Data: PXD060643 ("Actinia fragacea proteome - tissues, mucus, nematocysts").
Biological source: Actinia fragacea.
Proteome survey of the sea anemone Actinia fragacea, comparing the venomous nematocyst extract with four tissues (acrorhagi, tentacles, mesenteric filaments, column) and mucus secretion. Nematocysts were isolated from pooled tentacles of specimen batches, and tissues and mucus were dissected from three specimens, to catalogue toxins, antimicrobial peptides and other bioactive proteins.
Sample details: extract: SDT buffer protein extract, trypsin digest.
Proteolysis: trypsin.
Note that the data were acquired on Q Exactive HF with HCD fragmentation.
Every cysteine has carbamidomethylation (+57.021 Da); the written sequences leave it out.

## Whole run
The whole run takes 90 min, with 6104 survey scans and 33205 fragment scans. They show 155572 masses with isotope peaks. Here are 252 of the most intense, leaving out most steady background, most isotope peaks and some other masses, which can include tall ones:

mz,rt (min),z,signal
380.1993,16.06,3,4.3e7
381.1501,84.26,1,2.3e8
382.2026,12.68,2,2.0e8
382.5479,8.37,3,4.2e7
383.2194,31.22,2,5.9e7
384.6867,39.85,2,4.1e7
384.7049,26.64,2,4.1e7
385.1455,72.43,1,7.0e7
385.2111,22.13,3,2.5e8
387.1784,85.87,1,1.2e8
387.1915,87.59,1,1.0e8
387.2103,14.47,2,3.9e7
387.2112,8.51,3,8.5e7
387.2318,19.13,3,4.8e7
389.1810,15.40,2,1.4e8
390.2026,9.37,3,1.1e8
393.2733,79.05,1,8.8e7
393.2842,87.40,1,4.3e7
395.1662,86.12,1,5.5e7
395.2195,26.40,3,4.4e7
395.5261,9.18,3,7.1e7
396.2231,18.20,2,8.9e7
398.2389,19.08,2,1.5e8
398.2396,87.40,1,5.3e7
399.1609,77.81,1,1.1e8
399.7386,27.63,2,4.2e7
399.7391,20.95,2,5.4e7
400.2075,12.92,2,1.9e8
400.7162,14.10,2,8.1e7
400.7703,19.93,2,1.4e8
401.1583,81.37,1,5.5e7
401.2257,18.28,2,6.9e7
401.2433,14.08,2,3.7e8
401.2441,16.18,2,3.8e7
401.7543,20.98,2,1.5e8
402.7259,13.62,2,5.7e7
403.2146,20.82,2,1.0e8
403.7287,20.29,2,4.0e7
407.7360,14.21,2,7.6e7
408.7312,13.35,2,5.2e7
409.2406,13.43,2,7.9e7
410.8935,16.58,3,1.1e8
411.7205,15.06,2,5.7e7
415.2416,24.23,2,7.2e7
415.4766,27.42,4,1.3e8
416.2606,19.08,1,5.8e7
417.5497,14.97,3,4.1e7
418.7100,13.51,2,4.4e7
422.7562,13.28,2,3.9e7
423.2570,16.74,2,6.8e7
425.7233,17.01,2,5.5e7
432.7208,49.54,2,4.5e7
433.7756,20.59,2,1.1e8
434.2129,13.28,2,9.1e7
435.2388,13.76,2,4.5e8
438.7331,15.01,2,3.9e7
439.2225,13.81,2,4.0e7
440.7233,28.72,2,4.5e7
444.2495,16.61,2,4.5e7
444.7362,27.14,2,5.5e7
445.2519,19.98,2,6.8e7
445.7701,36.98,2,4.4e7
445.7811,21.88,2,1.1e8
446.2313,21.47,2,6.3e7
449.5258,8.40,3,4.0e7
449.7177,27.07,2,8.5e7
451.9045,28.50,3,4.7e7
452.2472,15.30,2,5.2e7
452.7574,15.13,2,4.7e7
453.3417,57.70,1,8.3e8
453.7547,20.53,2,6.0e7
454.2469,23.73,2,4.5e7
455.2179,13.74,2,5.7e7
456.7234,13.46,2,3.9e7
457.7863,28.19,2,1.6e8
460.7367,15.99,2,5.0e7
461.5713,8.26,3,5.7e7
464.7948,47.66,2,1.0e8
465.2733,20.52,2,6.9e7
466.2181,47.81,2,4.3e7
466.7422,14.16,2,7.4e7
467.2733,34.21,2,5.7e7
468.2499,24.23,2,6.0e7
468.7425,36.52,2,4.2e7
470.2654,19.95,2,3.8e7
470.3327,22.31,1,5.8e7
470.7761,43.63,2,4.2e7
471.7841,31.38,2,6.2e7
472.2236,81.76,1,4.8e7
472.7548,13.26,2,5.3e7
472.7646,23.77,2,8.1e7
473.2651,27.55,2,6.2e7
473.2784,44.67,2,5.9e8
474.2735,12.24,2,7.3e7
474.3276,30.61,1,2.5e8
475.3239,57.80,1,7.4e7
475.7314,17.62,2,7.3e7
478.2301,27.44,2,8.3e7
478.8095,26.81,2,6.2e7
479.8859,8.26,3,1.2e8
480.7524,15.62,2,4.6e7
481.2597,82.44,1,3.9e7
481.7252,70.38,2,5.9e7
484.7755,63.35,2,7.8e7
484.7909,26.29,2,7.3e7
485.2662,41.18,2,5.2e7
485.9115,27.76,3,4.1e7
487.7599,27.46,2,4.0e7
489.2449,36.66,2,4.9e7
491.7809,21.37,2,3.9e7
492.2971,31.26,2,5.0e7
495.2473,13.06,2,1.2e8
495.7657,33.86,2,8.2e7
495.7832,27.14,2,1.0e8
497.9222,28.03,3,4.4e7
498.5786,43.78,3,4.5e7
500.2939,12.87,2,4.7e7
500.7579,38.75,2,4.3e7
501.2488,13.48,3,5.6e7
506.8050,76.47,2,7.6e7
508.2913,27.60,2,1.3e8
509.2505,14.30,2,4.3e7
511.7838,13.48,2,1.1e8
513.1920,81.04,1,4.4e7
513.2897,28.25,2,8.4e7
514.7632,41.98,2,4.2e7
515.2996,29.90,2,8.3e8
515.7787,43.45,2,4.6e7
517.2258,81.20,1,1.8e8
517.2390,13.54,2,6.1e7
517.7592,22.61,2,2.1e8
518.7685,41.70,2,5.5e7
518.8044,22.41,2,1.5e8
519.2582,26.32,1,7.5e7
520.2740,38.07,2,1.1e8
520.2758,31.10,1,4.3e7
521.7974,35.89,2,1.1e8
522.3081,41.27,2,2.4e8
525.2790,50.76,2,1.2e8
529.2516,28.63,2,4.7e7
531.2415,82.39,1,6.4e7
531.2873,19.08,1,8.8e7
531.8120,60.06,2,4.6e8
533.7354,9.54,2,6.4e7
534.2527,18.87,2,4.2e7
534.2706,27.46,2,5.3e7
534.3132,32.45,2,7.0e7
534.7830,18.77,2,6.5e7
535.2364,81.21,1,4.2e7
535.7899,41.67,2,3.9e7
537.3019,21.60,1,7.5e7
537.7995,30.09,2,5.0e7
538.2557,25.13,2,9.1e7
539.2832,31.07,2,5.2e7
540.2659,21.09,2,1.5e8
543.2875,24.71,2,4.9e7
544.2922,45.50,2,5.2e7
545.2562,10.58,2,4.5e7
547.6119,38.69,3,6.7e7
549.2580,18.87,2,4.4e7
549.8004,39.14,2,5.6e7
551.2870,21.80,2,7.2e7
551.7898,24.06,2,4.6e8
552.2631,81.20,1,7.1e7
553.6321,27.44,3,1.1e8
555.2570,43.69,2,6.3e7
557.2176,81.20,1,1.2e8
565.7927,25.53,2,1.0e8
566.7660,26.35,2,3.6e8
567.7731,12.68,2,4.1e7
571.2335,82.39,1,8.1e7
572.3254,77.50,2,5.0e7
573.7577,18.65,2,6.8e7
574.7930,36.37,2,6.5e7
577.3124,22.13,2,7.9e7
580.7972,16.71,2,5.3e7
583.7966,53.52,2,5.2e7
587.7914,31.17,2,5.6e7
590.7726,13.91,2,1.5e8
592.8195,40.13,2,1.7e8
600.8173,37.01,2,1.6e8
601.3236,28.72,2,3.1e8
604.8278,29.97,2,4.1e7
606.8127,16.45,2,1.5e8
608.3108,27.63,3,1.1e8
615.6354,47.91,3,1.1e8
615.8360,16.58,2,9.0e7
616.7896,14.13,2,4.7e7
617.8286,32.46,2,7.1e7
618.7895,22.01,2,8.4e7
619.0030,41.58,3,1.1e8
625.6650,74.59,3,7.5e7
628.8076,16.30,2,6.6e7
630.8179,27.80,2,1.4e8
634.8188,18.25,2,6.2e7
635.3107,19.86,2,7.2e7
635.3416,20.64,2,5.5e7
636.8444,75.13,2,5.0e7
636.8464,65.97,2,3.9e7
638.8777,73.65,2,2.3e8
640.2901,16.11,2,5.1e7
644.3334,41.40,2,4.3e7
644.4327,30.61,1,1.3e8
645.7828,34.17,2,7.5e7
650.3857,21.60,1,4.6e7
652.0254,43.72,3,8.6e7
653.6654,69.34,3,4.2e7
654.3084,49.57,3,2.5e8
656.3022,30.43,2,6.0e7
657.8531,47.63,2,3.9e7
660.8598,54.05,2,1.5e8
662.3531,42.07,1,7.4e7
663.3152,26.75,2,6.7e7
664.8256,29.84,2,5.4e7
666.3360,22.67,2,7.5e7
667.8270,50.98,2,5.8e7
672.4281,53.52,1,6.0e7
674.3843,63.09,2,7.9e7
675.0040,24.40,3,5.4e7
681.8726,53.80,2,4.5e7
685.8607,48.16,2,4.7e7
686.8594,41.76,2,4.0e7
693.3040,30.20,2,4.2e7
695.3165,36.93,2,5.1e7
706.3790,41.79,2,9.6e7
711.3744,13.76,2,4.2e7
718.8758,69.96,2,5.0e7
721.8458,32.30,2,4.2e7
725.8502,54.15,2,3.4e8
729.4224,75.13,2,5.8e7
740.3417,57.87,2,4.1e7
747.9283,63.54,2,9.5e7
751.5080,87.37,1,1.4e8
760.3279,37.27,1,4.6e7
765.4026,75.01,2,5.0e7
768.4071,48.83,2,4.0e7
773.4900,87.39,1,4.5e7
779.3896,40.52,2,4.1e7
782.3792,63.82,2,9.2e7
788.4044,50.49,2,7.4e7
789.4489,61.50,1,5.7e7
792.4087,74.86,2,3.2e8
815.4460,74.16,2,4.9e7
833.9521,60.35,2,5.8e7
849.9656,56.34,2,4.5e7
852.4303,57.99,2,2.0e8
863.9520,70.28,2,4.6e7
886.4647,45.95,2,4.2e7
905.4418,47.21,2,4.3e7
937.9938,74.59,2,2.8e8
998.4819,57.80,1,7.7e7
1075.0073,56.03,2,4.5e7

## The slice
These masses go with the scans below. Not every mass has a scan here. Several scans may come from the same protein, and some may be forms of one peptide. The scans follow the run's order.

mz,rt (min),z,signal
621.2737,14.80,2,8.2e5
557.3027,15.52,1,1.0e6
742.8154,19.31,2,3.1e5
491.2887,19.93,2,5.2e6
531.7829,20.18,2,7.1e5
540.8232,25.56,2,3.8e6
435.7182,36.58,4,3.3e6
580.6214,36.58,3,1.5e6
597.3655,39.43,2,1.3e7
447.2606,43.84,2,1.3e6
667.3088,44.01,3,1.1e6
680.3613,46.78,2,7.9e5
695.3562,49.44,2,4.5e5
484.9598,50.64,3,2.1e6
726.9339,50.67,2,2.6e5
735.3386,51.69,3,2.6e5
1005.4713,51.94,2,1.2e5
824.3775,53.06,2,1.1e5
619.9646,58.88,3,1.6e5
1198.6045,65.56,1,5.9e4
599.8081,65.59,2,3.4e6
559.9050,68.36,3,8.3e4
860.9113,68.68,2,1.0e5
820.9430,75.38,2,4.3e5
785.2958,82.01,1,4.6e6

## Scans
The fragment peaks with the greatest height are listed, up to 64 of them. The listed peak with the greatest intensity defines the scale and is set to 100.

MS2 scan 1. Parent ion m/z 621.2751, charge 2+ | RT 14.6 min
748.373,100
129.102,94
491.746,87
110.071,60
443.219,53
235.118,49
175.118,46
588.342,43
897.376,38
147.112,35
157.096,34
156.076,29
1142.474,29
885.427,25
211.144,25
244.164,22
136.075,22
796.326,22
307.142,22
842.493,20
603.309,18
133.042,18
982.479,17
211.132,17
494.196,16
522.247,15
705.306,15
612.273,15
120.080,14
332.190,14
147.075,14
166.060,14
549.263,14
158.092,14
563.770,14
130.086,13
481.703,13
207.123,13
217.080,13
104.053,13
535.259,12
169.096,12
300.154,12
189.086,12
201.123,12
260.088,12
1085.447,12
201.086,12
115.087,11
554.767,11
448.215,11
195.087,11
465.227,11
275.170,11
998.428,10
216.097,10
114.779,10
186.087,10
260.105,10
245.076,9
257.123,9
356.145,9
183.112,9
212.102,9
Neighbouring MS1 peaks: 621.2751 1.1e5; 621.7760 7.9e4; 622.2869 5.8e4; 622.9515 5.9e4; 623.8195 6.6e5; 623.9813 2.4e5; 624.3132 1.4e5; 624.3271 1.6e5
Identified fragments: 147.112 y1 +K; 307.142 y2 +C; 549.263 y4 +EL; 796.326 y6 +SC; 897.376 y7 +T; 998.428 y8 +T; 1085.447 y9 +S; 1142.474 y10 +G; 157.096 b2 +VG; 130.086 y1-17; 129.102 a2; 612.273 prec-18^2; 133.042 immonium C(cam)
Proposed sequence: VGSTTSCELCK, 99%

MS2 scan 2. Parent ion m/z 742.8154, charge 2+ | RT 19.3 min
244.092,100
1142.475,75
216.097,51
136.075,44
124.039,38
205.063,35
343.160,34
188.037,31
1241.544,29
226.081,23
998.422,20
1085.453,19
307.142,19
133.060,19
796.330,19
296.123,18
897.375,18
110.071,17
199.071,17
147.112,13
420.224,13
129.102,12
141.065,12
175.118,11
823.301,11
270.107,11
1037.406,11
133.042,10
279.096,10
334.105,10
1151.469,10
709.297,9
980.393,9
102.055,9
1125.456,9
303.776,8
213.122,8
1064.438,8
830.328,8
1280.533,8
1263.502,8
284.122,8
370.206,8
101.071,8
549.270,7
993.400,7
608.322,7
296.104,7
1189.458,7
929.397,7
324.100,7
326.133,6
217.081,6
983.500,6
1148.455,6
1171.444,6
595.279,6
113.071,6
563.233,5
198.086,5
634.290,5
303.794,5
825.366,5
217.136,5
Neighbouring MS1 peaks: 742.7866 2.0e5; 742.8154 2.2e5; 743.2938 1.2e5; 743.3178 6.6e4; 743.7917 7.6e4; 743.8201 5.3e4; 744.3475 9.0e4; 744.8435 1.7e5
Relative to scan 1, this peptide measures about 243.08 Da heavier. The peaks in common include scan 1's y1, y2, y4, y6, y7, y8, y9 and y10.
Identified fragments: 147.112 y1 +K; 307.142 y2 +C; 420.224 y3 +L; 549.270 y4 +E; 709.297 y5 +C; 796.330 y6 +S; 897.375 y7 +T; 998.422 y8 +T; 1085.453 y9 +S; 1142.475 y10 +G; 1241.544 y11 +V; 244.092 b2 +NE; 343.160 b3 +V; 129.102 y1-18; 1125.456 y10-17; 563.233 y10-17^2; 226.081 b2-18; 326.133 b3-17; 216.097 a2; 102.055 immonium E; 133.042 immonium C(cam)
Proposed sequence: NEVGSTTSCELCK, 99%

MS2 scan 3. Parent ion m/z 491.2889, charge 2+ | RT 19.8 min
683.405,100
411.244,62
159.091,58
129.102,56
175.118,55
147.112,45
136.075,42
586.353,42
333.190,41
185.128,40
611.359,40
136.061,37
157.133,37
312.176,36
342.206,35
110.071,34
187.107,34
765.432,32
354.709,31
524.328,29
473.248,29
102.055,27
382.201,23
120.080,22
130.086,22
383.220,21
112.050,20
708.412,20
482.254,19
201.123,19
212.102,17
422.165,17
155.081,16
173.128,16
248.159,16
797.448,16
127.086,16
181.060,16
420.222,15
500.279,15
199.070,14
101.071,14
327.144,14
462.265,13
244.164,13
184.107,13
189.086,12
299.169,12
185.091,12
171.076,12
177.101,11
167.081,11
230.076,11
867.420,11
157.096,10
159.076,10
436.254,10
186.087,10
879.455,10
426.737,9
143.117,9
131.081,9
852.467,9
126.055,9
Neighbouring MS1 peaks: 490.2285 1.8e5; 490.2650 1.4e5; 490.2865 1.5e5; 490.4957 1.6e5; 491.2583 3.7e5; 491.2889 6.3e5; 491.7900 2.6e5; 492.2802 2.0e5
Identified fragments: 147.112 y1 +K; 248.159 y2 +T; 586.353 y5 +PLQ; 683.405 y6 +P; 342.206 y6^2; 797.448 y7 +N; 185.128 b2 +LA; 299.169 b3 +N; 129.102 y1-18; 130.086 y1-17; 157.133 a2; 436.254 internal PPLQ; 101.071 immonium Q
Proposed sequence: LANPPLQTK, 98%

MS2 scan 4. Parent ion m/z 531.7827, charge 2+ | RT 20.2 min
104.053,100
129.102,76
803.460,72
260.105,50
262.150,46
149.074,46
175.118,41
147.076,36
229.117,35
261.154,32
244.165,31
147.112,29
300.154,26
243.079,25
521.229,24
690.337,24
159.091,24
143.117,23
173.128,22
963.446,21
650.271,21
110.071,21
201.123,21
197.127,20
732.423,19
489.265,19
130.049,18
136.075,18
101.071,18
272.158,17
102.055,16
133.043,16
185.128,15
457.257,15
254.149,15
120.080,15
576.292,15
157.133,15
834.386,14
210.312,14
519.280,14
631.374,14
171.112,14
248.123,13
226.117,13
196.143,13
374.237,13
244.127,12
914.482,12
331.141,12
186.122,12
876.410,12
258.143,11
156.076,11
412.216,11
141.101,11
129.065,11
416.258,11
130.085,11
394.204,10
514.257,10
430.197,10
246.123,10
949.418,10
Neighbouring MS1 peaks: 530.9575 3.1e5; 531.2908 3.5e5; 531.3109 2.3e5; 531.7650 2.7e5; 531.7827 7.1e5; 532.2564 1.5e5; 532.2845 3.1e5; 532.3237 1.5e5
Identified fragments: 147.112 y1 +K; 261.154 y2 +N; 374.237 y3 +I; 631.374 y6 +VSA; 732.423 y7 +T; 803.460 y8 +A; 260.105 b2 +MQ; 331.141 b3 +A; 129.102 y1-18; 130.085 y1-17; 244.127 y2-17; 258.143 y5-17^2; 914.482 y9-17; 457.257 y9-18^2; 243.079 b2-17; 254.149 internal ATV-18; 272.158 internal ATV; 101.071 immonium Q; 104.053 immonium M
Proposed sequence: MQATVSAINK, 99%

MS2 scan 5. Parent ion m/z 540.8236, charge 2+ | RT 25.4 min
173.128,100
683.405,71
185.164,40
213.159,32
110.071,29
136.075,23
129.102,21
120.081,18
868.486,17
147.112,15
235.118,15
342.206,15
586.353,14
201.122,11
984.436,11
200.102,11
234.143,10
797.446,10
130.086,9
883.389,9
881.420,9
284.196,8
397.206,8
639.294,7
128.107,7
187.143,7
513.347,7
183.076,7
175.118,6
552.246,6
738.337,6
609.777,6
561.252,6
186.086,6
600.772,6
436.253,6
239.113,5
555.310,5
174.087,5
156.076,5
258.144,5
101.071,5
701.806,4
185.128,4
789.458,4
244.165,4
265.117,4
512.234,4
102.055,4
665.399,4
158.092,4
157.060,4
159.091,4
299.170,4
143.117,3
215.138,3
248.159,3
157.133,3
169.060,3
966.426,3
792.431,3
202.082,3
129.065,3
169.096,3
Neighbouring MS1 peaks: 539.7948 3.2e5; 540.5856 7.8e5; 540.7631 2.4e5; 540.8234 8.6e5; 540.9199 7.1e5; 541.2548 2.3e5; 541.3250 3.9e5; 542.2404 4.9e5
Relative to scan 3, this peptide measures about 99.07 Da heavier. Recurring here: scan 3's y1, y2, y5, y6, y6^2 and y7. Moved by the same mass: that scan's b2 to 284.196 (b3 here).
Identified fragments: 147.112 y1 +K; 248.159 y2 +T; 586.353 y5 +PLQ; 683.405 y6 +P; 342.206 y6^2; 797.446 y7 +N; 868.486 y8 +A; 213.159 b2 +VL; 284.196 b3 +A; 129.102 y1-18; 130.086 y1-17; 665.399 y6-18; 185.164 a2; 299.170 internal LAN; 436.253 internal PPLQ; 101.071 immonium Q
Proposed sequence: VLANPPLQTK, 99%

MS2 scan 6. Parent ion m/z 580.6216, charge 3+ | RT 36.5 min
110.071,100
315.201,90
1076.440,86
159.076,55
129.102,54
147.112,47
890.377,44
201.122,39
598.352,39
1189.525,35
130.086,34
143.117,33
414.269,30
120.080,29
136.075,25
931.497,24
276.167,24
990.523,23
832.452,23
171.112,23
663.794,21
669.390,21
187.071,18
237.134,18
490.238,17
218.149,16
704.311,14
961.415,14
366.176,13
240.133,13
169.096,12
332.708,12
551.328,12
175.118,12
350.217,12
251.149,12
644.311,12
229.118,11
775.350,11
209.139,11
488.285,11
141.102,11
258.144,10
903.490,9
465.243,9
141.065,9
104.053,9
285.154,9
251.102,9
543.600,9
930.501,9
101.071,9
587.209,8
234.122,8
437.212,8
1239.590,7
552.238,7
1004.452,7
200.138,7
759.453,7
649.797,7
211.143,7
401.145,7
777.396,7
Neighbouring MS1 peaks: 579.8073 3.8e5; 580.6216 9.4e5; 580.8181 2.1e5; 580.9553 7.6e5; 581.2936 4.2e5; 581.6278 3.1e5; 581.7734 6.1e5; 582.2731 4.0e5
Identified fragments: 147.112 y1 +K; 218.149 y2 +A; 315.201 y3 +P; 414.269 y4 +V; 551.328 y5 +H; 276.167 y5^2; 332.708 y6^2 +I; 777.396 y14^2; 187.071 b2 +DA; 490.238 b4 +FR; 644.311 b6 +PG; 775.350 b7 +M; 890.377 b8 +D; 961.415 b9 +A; 1076.440 b10 +D; 1189.525 b11 +I; 663.794 b12^2 +H; 129.102 y1-18; 130.086 y1-17; 200.138 y2-18; 201.122 y2-17; 159.076 a2; 141.102 internal PA-28; 169.096 internal PA; 209.139 internal HV-28; 229.118 internal DI; 237.134 internal HV; 251.149 internal IH; 350.217 internal IHV; 366.176 internal DIH; 401.145 internal PGMD; 437.212 internal ADIH; 465.243 internal DIHV; 587.209 internal PGMDAD; 104.053 immonium M; 110.071 immonium H; 120.080 immonium F
Proposed sequence: DAFRPGMDADIHVPAK, 99%

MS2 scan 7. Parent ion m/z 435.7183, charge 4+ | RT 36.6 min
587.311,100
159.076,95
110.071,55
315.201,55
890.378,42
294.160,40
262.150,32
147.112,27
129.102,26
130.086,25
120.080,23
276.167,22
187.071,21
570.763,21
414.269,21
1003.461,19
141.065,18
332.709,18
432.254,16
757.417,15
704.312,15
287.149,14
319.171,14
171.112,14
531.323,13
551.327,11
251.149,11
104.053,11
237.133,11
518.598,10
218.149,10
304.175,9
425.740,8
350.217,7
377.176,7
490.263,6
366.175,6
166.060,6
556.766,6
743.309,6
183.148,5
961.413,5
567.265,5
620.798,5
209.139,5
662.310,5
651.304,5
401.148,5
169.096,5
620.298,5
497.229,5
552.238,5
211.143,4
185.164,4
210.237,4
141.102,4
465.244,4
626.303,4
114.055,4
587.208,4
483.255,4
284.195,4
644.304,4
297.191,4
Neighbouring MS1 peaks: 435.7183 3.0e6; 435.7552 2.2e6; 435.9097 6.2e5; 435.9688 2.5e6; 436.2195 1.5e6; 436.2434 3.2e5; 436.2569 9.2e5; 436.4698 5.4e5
The same neutral mass as scan 6, at another charge and at about the same time. Recurring here: that scan's b9, y1, y2, y3, y4, y5, y5^2 and y6^2.
Identified fragments: 147.112 y1 +K; 218.149 y2 +A; 315.201 y3 +P; 414.269 y4 +V; 551.327 y5 +H; 276.167 y5^2; 332.709 y6^2 +I; 425.740 y8^2 +AD; 483.255 y9^2 +D; 518.598 y14^3; 187.071 b2 +DA; 890.378 b8; 961.413 b9 +A; 129.102 y1-18; 130.086 y1-17; 297.191 y3-18; 626.303 b6-18; 159.076 a2; 141.102 internal PA-28; 169.096 internal PA; 209.139 internal HV-28; 237.133 internal HV; 251.149 internal IH; 304.175 internal FR; 350.217 internal IHV; 366.175 internal DIH; 401.148 internal PGMD; 465.244 internal DIHV; 587.208 internal PGMDAD; 104.053 immonium M; 110.071 immonium H; 120.080 immonium F
Proposed sequence: DAFRPGMDADIHVPAK, 99%

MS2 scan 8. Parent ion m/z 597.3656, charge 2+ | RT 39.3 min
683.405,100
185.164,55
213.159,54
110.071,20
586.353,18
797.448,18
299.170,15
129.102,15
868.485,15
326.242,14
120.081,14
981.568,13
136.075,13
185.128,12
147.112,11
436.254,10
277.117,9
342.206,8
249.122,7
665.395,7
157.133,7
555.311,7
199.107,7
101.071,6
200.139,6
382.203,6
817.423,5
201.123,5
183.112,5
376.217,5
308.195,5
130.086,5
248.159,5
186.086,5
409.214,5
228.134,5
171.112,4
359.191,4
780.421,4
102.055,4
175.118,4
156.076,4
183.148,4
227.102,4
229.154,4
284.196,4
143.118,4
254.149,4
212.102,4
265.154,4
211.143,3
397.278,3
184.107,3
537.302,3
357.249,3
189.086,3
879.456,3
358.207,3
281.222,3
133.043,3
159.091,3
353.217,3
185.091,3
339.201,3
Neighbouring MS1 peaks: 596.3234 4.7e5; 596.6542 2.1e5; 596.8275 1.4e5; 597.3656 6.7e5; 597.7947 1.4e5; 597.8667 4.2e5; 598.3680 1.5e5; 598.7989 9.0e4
Relative to scan 5, this peptide measures about 113.08 Da heavier. The peaks in common include that scan's y1, y2, y5, y6, y6^2, y7 and y8. Moved by the same mass: scan 5's b2 to 326.242 (b3 here), b3 to 397.278 (b4 here).
Identified fragments: 147.112 y1 +K; 248.159 y2 +T; 376.217 y3 +Q; 586.353 y5 +PL; 683.405 y6 +P; 342.206 y6^2; 797.448 y7 +N; 868.485 y8 +A; 981.568 y9 +L; 213.159 b2 +LV; 326.242 b3 +L; 397.278 b4 +A; 129.102 y1-18; 130.086 y1-17; 358.207 y3-18; 359.191 y3-17; 665.395 y6-18; 780.421 y7-17; 185.164 a2; 157.133 internal LA-28; 183.148 internal PL-28; 184.107 internal NP-28; 185.128 internal LA; 186.086 internal AN; 211.143 internal PL; 212.102 internal NP; 284.196 internal VLA; 299.170 internal LAN; 308.195 internal PPL; 339.201 internal PLQ; 436.254 internal PPLQ; 537.302 internal PPLQT; 101.071 immonium Q
Proposed sequence: LVLANPPLQTK, 99%

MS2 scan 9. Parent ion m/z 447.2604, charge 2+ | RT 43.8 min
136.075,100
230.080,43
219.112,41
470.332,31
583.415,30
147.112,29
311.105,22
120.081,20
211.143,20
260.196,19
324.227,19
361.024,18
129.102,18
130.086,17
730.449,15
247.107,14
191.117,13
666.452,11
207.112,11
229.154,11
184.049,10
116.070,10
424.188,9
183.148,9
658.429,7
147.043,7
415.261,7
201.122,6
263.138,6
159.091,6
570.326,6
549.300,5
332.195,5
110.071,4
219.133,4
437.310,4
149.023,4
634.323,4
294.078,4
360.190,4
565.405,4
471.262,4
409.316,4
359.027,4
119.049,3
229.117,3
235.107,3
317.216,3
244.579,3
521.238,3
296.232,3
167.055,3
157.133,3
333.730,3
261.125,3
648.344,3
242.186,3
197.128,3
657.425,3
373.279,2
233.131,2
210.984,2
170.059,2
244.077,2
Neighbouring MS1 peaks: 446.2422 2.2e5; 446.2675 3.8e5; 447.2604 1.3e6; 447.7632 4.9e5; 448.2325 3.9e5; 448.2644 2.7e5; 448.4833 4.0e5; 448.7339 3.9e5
Identified fragments: 147.112 y1 +K; 260.196 y2 +I; 373.279 y3 +I; 470.332 y4 +P; 583.415 y5 +L; 730.449 y6 +M(+15.99); 311.105 b2 +YM(+15.99); 424.188 b3 +L; 521.238 b4 +P; 634.323 b5 +I; 129.102 y1-18; 130.086 y1-17; 242.186 y2-18; 666.452 y6-64; 247.107 b2-64; 360.190 b3-64; 570.326 b5-64; 415.261 prec-64^2; 183.148 internal LP-28; 211.143 internal LP; 233.131 internal M(+15.99)L-28; 261.125 internal M(+15.99)L; 324.227 internal LPI; 437.310 internal LPII; 471.262 internal M(+15.99)LPI; 136.075 immonium Y
Proposed sequence: YM(+15.99)LPIIK, 95%

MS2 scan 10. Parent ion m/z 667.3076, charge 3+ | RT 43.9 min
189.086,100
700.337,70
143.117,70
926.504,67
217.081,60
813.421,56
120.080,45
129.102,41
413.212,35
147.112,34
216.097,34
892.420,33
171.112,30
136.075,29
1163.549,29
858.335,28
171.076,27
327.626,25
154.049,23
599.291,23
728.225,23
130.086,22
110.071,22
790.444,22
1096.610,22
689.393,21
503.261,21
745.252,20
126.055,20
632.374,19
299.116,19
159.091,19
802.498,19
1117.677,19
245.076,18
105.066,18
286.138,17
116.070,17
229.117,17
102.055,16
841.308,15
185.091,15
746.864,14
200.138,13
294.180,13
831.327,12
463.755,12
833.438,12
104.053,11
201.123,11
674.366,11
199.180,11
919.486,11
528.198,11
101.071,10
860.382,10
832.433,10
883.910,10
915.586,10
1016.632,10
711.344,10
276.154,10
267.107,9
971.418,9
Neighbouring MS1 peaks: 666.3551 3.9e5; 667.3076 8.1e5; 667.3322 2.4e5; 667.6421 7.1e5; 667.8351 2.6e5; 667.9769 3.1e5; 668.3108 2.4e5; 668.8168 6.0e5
Identified fragments: 147.112 y1 +K; 276.154 y2 +E; 413.212 y3 +H; 599.291 y4 +W; 700.337 y5 +T; 813.421 y6 +L; 926.504 y7 +L; 463.755 y7^2; 1096.610 y9 +GI; 892.420 y15^2; 217.081 b2 +SE; 129.102 y1-18; 130.086 y1-17; 883.910 y15-17^2; 189.086 a2; 286.138 a3; 143.117 internal GI-28; 171.112 internal GI; 185.091 internal PS; 267.107 internal HE; 528.198 internal PSDNN; 102.055 immonium E; 110.071 immonium H; 159.091 immonium W
Proposed sequence: SEPSDNNCGILLTWHEK, 99%

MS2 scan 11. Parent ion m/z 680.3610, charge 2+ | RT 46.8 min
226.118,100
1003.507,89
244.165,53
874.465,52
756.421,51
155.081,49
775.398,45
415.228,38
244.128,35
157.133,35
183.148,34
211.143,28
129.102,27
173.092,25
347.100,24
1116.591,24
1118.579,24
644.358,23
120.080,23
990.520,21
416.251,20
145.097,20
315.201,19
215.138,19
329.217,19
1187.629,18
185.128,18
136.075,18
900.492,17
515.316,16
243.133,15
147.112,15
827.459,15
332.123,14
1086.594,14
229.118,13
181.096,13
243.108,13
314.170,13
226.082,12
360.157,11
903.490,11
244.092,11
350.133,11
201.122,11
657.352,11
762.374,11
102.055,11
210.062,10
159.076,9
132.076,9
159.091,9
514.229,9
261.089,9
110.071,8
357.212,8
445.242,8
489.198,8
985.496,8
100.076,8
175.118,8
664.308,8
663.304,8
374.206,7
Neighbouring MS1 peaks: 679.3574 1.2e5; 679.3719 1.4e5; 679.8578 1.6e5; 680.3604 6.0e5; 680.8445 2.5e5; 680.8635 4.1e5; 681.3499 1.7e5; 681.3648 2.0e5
Identified fragments: no assignments
Proposed sequence: unidentified

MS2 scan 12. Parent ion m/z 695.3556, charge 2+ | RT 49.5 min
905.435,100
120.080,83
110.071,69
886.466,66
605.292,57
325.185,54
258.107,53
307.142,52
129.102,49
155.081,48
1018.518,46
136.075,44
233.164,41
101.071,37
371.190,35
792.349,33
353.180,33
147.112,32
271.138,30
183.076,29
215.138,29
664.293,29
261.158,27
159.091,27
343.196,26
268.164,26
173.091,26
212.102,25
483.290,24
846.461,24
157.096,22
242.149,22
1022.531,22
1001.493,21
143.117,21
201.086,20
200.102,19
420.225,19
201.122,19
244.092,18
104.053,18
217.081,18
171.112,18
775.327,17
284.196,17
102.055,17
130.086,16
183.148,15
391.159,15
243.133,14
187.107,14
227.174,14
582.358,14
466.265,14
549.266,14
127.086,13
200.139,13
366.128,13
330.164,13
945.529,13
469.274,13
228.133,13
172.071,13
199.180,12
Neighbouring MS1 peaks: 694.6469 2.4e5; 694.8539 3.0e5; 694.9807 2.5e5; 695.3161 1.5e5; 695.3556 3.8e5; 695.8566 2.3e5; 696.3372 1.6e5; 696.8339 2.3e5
Identified fragments: 147.112 y1 +K; 307.142 y2 +C; 420.225 y3 +L; 549.266 y4 +E; 664.293 y5 +D; 792.349 y6 +Q; 905.435 y7 +L; 1018.518 y8 +I; 201.086 b2 +EA; 258.107 b3 +G; 371.190 b4 +L; 129.102 y1-18; 130.086 y1-17; 775.327 y6-17; 1001.493 y8-17; 183.076 b2-18; 353.180 b4-18; 466.265 b5-18; 102.055 a1; 173.091 a2; 343.196 a4; 242.149 internal AGL; 284.196 internal GLI; 101.071 immonium Q
Proposed sequence: EAGLILQDELCK as its M+1 isotope, 99%

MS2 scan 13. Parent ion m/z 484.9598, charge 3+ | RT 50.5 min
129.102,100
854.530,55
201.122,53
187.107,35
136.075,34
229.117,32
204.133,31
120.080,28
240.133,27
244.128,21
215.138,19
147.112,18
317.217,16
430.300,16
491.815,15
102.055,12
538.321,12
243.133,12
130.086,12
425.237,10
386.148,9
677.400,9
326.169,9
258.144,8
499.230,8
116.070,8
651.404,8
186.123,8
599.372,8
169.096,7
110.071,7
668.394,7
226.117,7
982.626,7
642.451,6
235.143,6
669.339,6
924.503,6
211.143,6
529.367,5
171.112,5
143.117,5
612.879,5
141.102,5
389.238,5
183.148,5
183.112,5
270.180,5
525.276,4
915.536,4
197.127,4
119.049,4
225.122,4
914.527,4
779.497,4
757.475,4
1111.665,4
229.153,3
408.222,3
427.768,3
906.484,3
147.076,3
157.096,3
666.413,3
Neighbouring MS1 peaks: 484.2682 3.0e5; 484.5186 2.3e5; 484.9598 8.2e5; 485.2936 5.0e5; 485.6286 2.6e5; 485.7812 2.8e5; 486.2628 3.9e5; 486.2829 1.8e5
Identified fragments: 147.112 y1 +K; 204.133 y2 +G; 317.217 y3 +L; 430.300 y4 +L; 529.367 y5 +V; 642.451 y6 +L; 757.475 y7 +D; 854.530 y8 +P; 427.768 y8^2; 982.626 y9 +K; 491.815 y9^2; 1111.665 y10 +E; 612.879 y11^2 +L; 677.400 y12^2 +E; 229.117 b2 +VE; 924.503 b8; 129.102 y1-18; 130.086 y1-17; 186.123 y2-18; 187.107 y2-17; 668.394 y12-18^2; 906.484 b8-18; 201.122 a2; 143.117 internal LG-28; 171.112 internal LG; 215.138 internal EL-28; 225.122 internal EL-18; 240.133 internal EK-18; 243.133 internal EL; 258.144 internal EK; 326.169 internal PDL; 425.237 internal PDLV; 538.321 internal PDLVL; 651.404 internal PDLVLL; 102.055 immonium E
Proposed sequence: VELEKPDLVLLGK, 99%

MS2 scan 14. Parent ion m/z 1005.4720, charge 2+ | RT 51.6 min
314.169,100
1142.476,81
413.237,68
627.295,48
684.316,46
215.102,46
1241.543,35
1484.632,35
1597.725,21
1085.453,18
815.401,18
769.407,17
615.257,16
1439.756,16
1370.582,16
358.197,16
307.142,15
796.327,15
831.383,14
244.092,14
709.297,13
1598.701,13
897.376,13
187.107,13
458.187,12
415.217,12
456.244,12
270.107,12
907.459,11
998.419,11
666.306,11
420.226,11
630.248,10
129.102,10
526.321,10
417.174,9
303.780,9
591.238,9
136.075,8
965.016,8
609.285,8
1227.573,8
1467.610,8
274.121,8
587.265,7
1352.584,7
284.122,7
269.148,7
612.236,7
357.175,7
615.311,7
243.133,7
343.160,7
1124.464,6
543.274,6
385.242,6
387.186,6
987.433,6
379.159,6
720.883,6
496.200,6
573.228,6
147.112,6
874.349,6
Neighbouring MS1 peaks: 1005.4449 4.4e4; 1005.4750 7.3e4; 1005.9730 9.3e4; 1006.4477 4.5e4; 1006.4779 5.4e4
Against scan 2, this peptide measures about 525.31 Da heavier. Shared peaks include that scan's y3, y5, y6, y7, y8, y9, y10 and y11. Shifted by that mass: scan 2's b2 to 769.407 (b7 here).
Identified fragments: 147.112 y1 +K; 307.142 y2 +C; 420.226 y3 +L; 709.297 y5 +CE; 796.327 y6 +S; 897.376 y7 +T; 998.419 y8 +T; 1085.453 y9 +S; 1142.476 y10 +G; 1241.543 y11 +V; 1370.582 y12 +E; 1484.632 y13 +N; 1597.725 y14 +I; 215.102 b2 +DV; 314.169 b3 +V; 413.237 b4 +V; 526.321 b5 +I; 769.407 b7 +NE; 129.102 y1-18; 1124.464 y10-18; 1352.584 y12-18; 1467.610 y13-17; 187.107 a2; 385.242 a4; 243.133 internal EL; 244.092 internal NE; 274.121 internal LC; 343.160 internal NEV; 357.175 internal INE; 456.244 internal VINE
Proposed sequence: DVVVINEVGSTTSCELCK, 99%

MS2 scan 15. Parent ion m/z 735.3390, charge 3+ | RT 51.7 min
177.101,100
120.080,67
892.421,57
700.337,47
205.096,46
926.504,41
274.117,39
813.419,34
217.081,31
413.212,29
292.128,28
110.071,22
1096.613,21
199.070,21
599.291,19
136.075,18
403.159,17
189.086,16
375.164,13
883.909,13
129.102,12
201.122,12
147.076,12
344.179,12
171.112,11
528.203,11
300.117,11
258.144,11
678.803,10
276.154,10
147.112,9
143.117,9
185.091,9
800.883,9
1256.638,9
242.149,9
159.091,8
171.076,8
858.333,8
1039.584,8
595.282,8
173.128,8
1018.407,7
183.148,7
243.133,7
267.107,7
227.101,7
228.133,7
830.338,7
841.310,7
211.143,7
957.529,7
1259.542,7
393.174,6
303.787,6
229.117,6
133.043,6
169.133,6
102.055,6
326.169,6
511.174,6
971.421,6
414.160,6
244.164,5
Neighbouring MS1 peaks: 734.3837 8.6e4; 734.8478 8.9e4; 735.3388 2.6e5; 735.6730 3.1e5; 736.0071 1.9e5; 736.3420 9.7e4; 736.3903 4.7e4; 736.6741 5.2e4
Against scan 10, the neutral mass is about 204.09 Da heavier. The peaks in common include scan 10's y2, y3, y4, y5, y6, y7, y9 and y15^2.
Identified fragments: 147.112 y1 +K; 276.154 y2 +E; 413.212 y3 +H; 599.291 y4 +W; 700.337 y5 +T; 813.419 y6 +L; 926.504 y7 +L; 1039.584 y8 +I; 1096.613 y9 +G; 1256.638 y10 +C; 892.421 y15^2; 205.096 b2 +GF; 292.128 b3 +S; 129.102 y1-18; 258.144 y2-18; 883.909 y15-17^2; 274.117 b3-18; 403.159 b4-18; 177.101 a2; 143.117 internal GI-28; 171.112 internal GI; 185.091 internal PS; 189.086 internal SE-28; 199.070 internal SE-18; 217.081 internal SE; 227.101 internal EP; 267.107 internal HE; 300.117 internal PSD; 414.160 internal PSDN; 528.203 internal PSDNN; 102.055 immonium E; 110.071 immonium H; 120.080 immonium F; 133.043 immonium C(cam); 159.091 immonium W
Proposed sequence: GFSEPSDNNCGILLTWHEK, 99%

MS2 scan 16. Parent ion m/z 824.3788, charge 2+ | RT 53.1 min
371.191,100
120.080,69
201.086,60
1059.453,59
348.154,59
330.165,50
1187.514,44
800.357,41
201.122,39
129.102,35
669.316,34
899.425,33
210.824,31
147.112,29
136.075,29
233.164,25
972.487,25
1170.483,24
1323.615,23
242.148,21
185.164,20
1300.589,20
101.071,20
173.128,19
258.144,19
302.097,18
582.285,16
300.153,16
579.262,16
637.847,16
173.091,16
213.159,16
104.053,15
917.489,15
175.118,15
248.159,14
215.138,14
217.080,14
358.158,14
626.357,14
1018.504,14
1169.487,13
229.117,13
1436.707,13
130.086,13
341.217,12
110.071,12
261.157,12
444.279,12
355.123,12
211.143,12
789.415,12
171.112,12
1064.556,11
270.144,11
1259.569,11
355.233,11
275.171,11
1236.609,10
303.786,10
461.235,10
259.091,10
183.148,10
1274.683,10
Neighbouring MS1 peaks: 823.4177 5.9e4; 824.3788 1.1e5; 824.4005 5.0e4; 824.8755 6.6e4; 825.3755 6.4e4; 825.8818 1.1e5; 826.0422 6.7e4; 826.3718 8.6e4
Identified fragments: 147.112 y1 +K; 248.159 y2 +T; 582.285 y5 +GNY; 669.316 y6 +S; 800.357 y7 +M; 899.425 y8 +V; 1059.453 y9 +C; 1187.514 y10 +Q; 1300.589 y11 +I; 201.086 b2 +AE; 348.154 b3 +F; 461.235 b4 +I; 129.102 y1-18; 130.086 y1-17; 1170.483 y10-17; 173.091 a2; 233.164 internal FI-28; 242.148 internal IQ; 261.157 internal FI; 101.071 immonium Q; 104.053 immonium M; 120.080 immonium F; 136.075 immonium Y
Proposed sequence: AEFIQCVMSGNYTK, 99%

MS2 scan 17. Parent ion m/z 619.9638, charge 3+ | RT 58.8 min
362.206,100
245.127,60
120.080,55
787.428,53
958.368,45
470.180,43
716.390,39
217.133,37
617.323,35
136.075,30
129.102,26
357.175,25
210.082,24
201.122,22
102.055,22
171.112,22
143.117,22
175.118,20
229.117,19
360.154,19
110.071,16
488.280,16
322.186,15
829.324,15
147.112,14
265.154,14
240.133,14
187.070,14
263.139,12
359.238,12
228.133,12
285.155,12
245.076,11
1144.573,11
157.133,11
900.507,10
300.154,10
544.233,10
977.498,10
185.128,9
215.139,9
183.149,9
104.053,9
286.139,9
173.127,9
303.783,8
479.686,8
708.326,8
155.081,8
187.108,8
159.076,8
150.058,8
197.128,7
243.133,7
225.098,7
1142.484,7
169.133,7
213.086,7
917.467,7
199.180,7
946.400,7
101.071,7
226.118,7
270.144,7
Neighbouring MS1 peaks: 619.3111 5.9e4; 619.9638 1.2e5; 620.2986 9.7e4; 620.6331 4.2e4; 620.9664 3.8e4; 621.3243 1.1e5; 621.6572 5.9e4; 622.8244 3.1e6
Identified fragments: 175.118 y1 +R; 359.238 y3 +AI; 488.280 y4 +E; 617.323 y5 +E; 716.390 y6 +V; 787.428 y7 +A; 900.507 y8 +I; 1144.573 y10 +DE; 225.098 b2 +HS; 470.180 b4 +MN; 829.324 b7 +PFD; 958.368 b8 +E; 479.686 b8^2; 1142.484 b10 +IA; 300.154 y5-18^2; 360.154 internal PFD; 102.055 immonium E; 104.053 immonium M; 110.071 immonium H; 120.080 immonium F
Proposed sequence: HSMNPFDEIAVEEAIR, 99%

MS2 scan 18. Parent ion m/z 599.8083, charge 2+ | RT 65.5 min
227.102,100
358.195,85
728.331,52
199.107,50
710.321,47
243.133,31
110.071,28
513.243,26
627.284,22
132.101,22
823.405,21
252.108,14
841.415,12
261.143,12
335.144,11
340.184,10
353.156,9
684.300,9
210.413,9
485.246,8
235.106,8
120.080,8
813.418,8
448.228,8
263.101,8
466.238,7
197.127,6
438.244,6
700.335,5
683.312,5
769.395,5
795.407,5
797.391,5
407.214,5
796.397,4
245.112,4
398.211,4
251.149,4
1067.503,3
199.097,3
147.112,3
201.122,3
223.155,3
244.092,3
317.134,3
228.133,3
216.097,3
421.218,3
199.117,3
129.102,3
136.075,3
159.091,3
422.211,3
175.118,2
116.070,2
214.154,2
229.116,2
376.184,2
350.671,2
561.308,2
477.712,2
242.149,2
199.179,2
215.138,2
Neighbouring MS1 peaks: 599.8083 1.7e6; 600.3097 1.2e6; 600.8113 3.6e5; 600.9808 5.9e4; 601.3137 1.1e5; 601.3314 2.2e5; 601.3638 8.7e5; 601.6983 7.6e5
Identified fragments: 132.101 y1 +I; 261.143 y2 +E; 358.195 y3 +P; 263.101 b2 +DF; 376.184 b3 +I; 513.243 b4 +H; 627.284 b5 +N; 728.331 b6 +T; 841.415 b7 +I; 1067.503 b9 +PE; 243.133 y2-18; 340.184 y3-18; 710.321 b6-18; 823.405 b7-18; 235.106 a2; 485.246 a4; 700.335 a6; 813.418 a7; 197.127 internal TI-18; 199.107 internal PE-28; 215.138 internal TI; 216.097 internal NT; 223.155 internal IH-28; 227.102 internal PE; 251.149 internal IH; 252.108 internal HN; 335.144 internal HNT-18; 353.156 internal HNT; 466.238 internal IHNT; 110.071 immonium H; 120.080 immonium F
Proposed sequence: DFIHNTIPEI, 99%

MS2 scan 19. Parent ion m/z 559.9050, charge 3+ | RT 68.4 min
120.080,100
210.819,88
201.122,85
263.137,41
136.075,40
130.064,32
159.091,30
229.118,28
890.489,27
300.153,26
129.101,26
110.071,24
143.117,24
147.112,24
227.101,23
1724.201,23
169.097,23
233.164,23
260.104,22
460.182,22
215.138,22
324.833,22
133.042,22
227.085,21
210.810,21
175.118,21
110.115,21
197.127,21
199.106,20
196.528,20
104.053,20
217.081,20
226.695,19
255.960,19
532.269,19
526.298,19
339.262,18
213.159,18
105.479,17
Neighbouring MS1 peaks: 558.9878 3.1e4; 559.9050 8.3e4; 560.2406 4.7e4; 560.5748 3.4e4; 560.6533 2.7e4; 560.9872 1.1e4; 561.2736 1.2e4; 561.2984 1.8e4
Identified fragments: no assignments
Proposed sequence: unassigned

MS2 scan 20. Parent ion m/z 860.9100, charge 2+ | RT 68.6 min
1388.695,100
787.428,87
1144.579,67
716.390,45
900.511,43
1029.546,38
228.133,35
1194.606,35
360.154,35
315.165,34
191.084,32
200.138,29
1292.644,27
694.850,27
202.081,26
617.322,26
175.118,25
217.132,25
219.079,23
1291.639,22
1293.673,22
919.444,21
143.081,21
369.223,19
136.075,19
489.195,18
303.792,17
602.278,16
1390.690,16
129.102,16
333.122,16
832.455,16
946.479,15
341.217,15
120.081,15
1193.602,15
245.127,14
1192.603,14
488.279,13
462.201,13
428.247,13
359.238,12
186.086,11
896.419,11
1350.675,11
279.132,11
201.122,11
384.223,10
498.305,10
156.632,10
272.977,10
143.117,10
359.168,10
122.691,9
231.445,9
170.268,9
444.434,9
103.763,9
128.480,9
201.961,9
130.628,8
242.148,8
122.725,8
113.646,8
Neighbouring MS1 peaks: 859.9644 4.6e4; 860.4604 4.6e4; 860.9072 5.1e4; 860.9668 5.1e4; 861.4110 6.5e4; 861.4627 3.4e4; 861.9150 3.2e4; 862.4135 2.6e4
Compared with scan 17, this peptide measures about 137.06 Da lighter. Shared peaks include that scan's y1, y3, y4, y5, y6, y7, y8 and y10. Shifted by that mass: that scan's b4 to 333.122 (b3 here).
Identified fragments: 175.118 y1 +R; 359.238 y3 +AI; 488.279 y4 +E; 617.322 y5 +E; 716.390 y6 +V; 787.428 y7 +A; 900.511 y8 +I; 1029.546 y9 +E; 1144.579 y10 +D; 1291.639 y11 +F; 1388.695 y12 +P; 694.850 y12^2; 219.079 b2 +SM; 333.122 b3 +N; 191.084 a2; 217.132 internal PF-28; 245.127 internal PF; 359.168 internal NPF; 360.154 internal PFD; 489.195 internal PFDE; 602.278 internal PFDEI; 120.081 immonium F; 1292.644 y11+i
Proposed sequence: SMNPFDEIAVEEAIR, 99%

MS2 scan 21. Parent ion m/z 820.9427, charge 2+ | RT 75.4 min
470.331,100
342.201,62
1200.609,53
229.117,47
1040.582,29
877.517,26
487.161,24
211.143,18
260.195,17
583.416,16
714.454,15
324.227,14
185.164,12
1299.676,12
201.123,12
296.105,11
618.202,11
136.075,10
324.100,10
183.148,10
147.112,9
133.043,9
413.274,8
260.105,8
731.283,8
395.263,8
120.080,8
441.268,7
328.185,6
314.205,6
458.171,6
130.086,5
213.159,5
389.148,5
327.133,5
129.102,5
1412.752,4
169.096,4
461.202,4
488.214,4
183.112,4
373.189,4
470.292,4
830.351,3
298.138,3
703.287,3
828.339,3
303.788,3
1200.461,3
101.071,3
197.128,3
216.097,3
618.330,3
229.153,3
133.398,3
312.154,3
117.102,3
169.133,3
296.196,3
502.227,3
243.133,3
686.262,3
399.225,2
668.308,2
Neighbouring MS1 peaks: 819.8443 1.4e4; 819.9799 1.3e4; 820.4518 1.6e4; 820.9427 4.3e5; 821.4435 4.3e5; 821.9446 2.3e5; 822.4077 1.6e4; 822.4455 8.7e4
Compared with scan 9, this peptide measures about 747.36 Da heavier. Recurring here: scan 9's y1, y2, y4 and y5.
Identified fragments: 147.112 y1 +K; 260.195 y2 +I; 470.331 y4 +PI; 583.416 y5 +L; 714.454 y6 +M; 877.517 y7 +Y; 1040.582 y8 +Y; 1200.609 y9 +C; 1299.676 y10 +V; 1412.752 y11 +L; 229.117 b2 +LD; 342.201 b3 +L; 441.268 b4 +V; 129.102 y1-18; 130.086 y1-17; 201.123 a2; 314.205 a3; 413.274 a4; 183.148 internal LP-28; 185.164 internal LV-28; 211.143 internal LP; 213.159 internal LV; 260.105 internal VC; 296.105 internal CY-28; 324.100 internal CY; 324.227 internal LPI; 327.133 internal YY; 328.185 internal DLV; 373.189 internal LVC; 458.171 internal YYM; 487.161 internal CYY; 488.214 internal DLVC; 618.202 internal CYYM; 133.043 immonium C(cam); 136.075 immonium Y
Proposed sequence: LDLVCYYMLPIIK, 99%

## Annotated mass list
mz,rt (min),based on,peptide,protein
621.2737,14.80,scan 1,VGSTTSCELCK,Prosaposin-like (A0A6P8IZZ5)
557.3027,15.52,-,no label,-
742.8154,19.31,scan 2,NEVGSTTSCELCK,Prosaposin-like (A0A6P8IZZ5)
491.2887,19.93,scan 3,LANPPLQTK,Actin-related protein 2/3 complex subunit 5 (A0A6P8IPW5)
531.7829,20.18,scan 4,MQATVSAINK,Ras GTPase-activating-like protein IQGAP1 isoform X1 (A0A6P8IA18)
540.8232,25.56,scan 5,VLANPPLQTK,Actin-related protein 2/3 complex subunit 5 (A0A6P8IPW5)
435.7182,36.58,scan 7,DAFRPGMDADIHVPAK,Carboxypeptidase B-like (A0A6P8HLJ0)
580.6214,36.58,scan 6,DAFRPGMDADIHVPAK,Carboxypeptidase B-like (A0A6P8HLJ0)
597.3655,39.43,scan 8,LVLANPPLQTK,Actin-related protein 2/3 complex subunit 5 (A0A6P8IPW5)
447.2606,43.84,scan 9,YM(+15.99)LPIIK,Prosaposin-like (A0A6P8IZZ5)
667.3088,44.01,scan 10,SEPSDNNCGILLTWHEK,Actin-related protein 2/3 complex subunit 5 (A0A6P8IPW5)
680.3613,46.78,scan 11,no label,-
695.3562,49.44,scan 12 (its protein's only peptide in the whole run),EAGLILQDELCK as its M+1 isotope,SLIT-ROBO Rho GTPase-activating protein 1-like (A0A6P8IB07) (rests on one peptide)
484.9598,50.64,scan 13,VELEKPDLVLLGK,Electron transfer flavoprotein subunit beta (A0A6P8HRF6)
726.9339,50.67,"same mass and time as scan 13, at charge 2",VELEKPDLVLLGK,Electron transfer flavoprotein subunit beta (A0A6P8HRF6)
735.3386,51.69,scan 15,GFSEPSDNNCGILLTWHEK,Actin-related protein 2/3 complex subunit 5 (A0A6P8IPW5)
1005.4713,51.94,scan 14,DVVVINEVGSTTSCELCK,Prosaposin-like (A0A6P8IZZ5)
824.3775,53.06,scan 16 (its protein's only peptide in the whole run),AEFIQCVMSGNYTK,Transcription initiation factor TFIID subunit 11-like (A0A6P8IW07) (rests on one peptide)
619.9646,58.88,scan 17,HSMNPFDEIAVEEAIR,Electron transfer flavoprotein subunit beta (A0A6P8HRF6)
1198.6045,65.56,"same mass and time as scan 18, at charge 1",DFIHNTIPEI,Prosaposin-like (A0A6P8IZZ5)
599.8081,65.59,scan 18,DFIHNTIPEI,Prosaposin-like (A0A6P8IZZ5)
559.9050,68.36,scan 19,no label,-
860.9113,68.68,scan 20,SMNPFDEIAVEEAIR,Electron transfer flavoprotein subunit beta (A0A6P8HRF6)
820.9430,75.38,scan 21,LDLVCYYMLPIIK,Prosaposin-like (A0A6P8IZZ5)
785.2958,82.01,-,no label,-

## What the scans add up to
- Scans 1, 2, 9, 14, 18 and 21: 6 peptides of Prosaposin-like (LOC116306814, A0A6P8IZZ5, Actinia tenebrosa). These scans cover residues 148-165, 285-297 and 301-310 of its 352 residues.
- Scans 3, 5, 8, 10 and 15: 5 peptides of Actin-related protein 2/3 complex subunit 5 (LOC116303499, A0A6P8IPW5, Actinia tenebrosa). These scans cover residues 55-65 and 111-129 of its 171 residues.
- Scans 13, 17 and 20: 3 peptides of Electron transfer flavoprotein subunit beta (LOC116292106, A0A6P8HRF6, Actinia tenebrosa). These scans cover residues 36-51 and 112-124 of its 256 residues.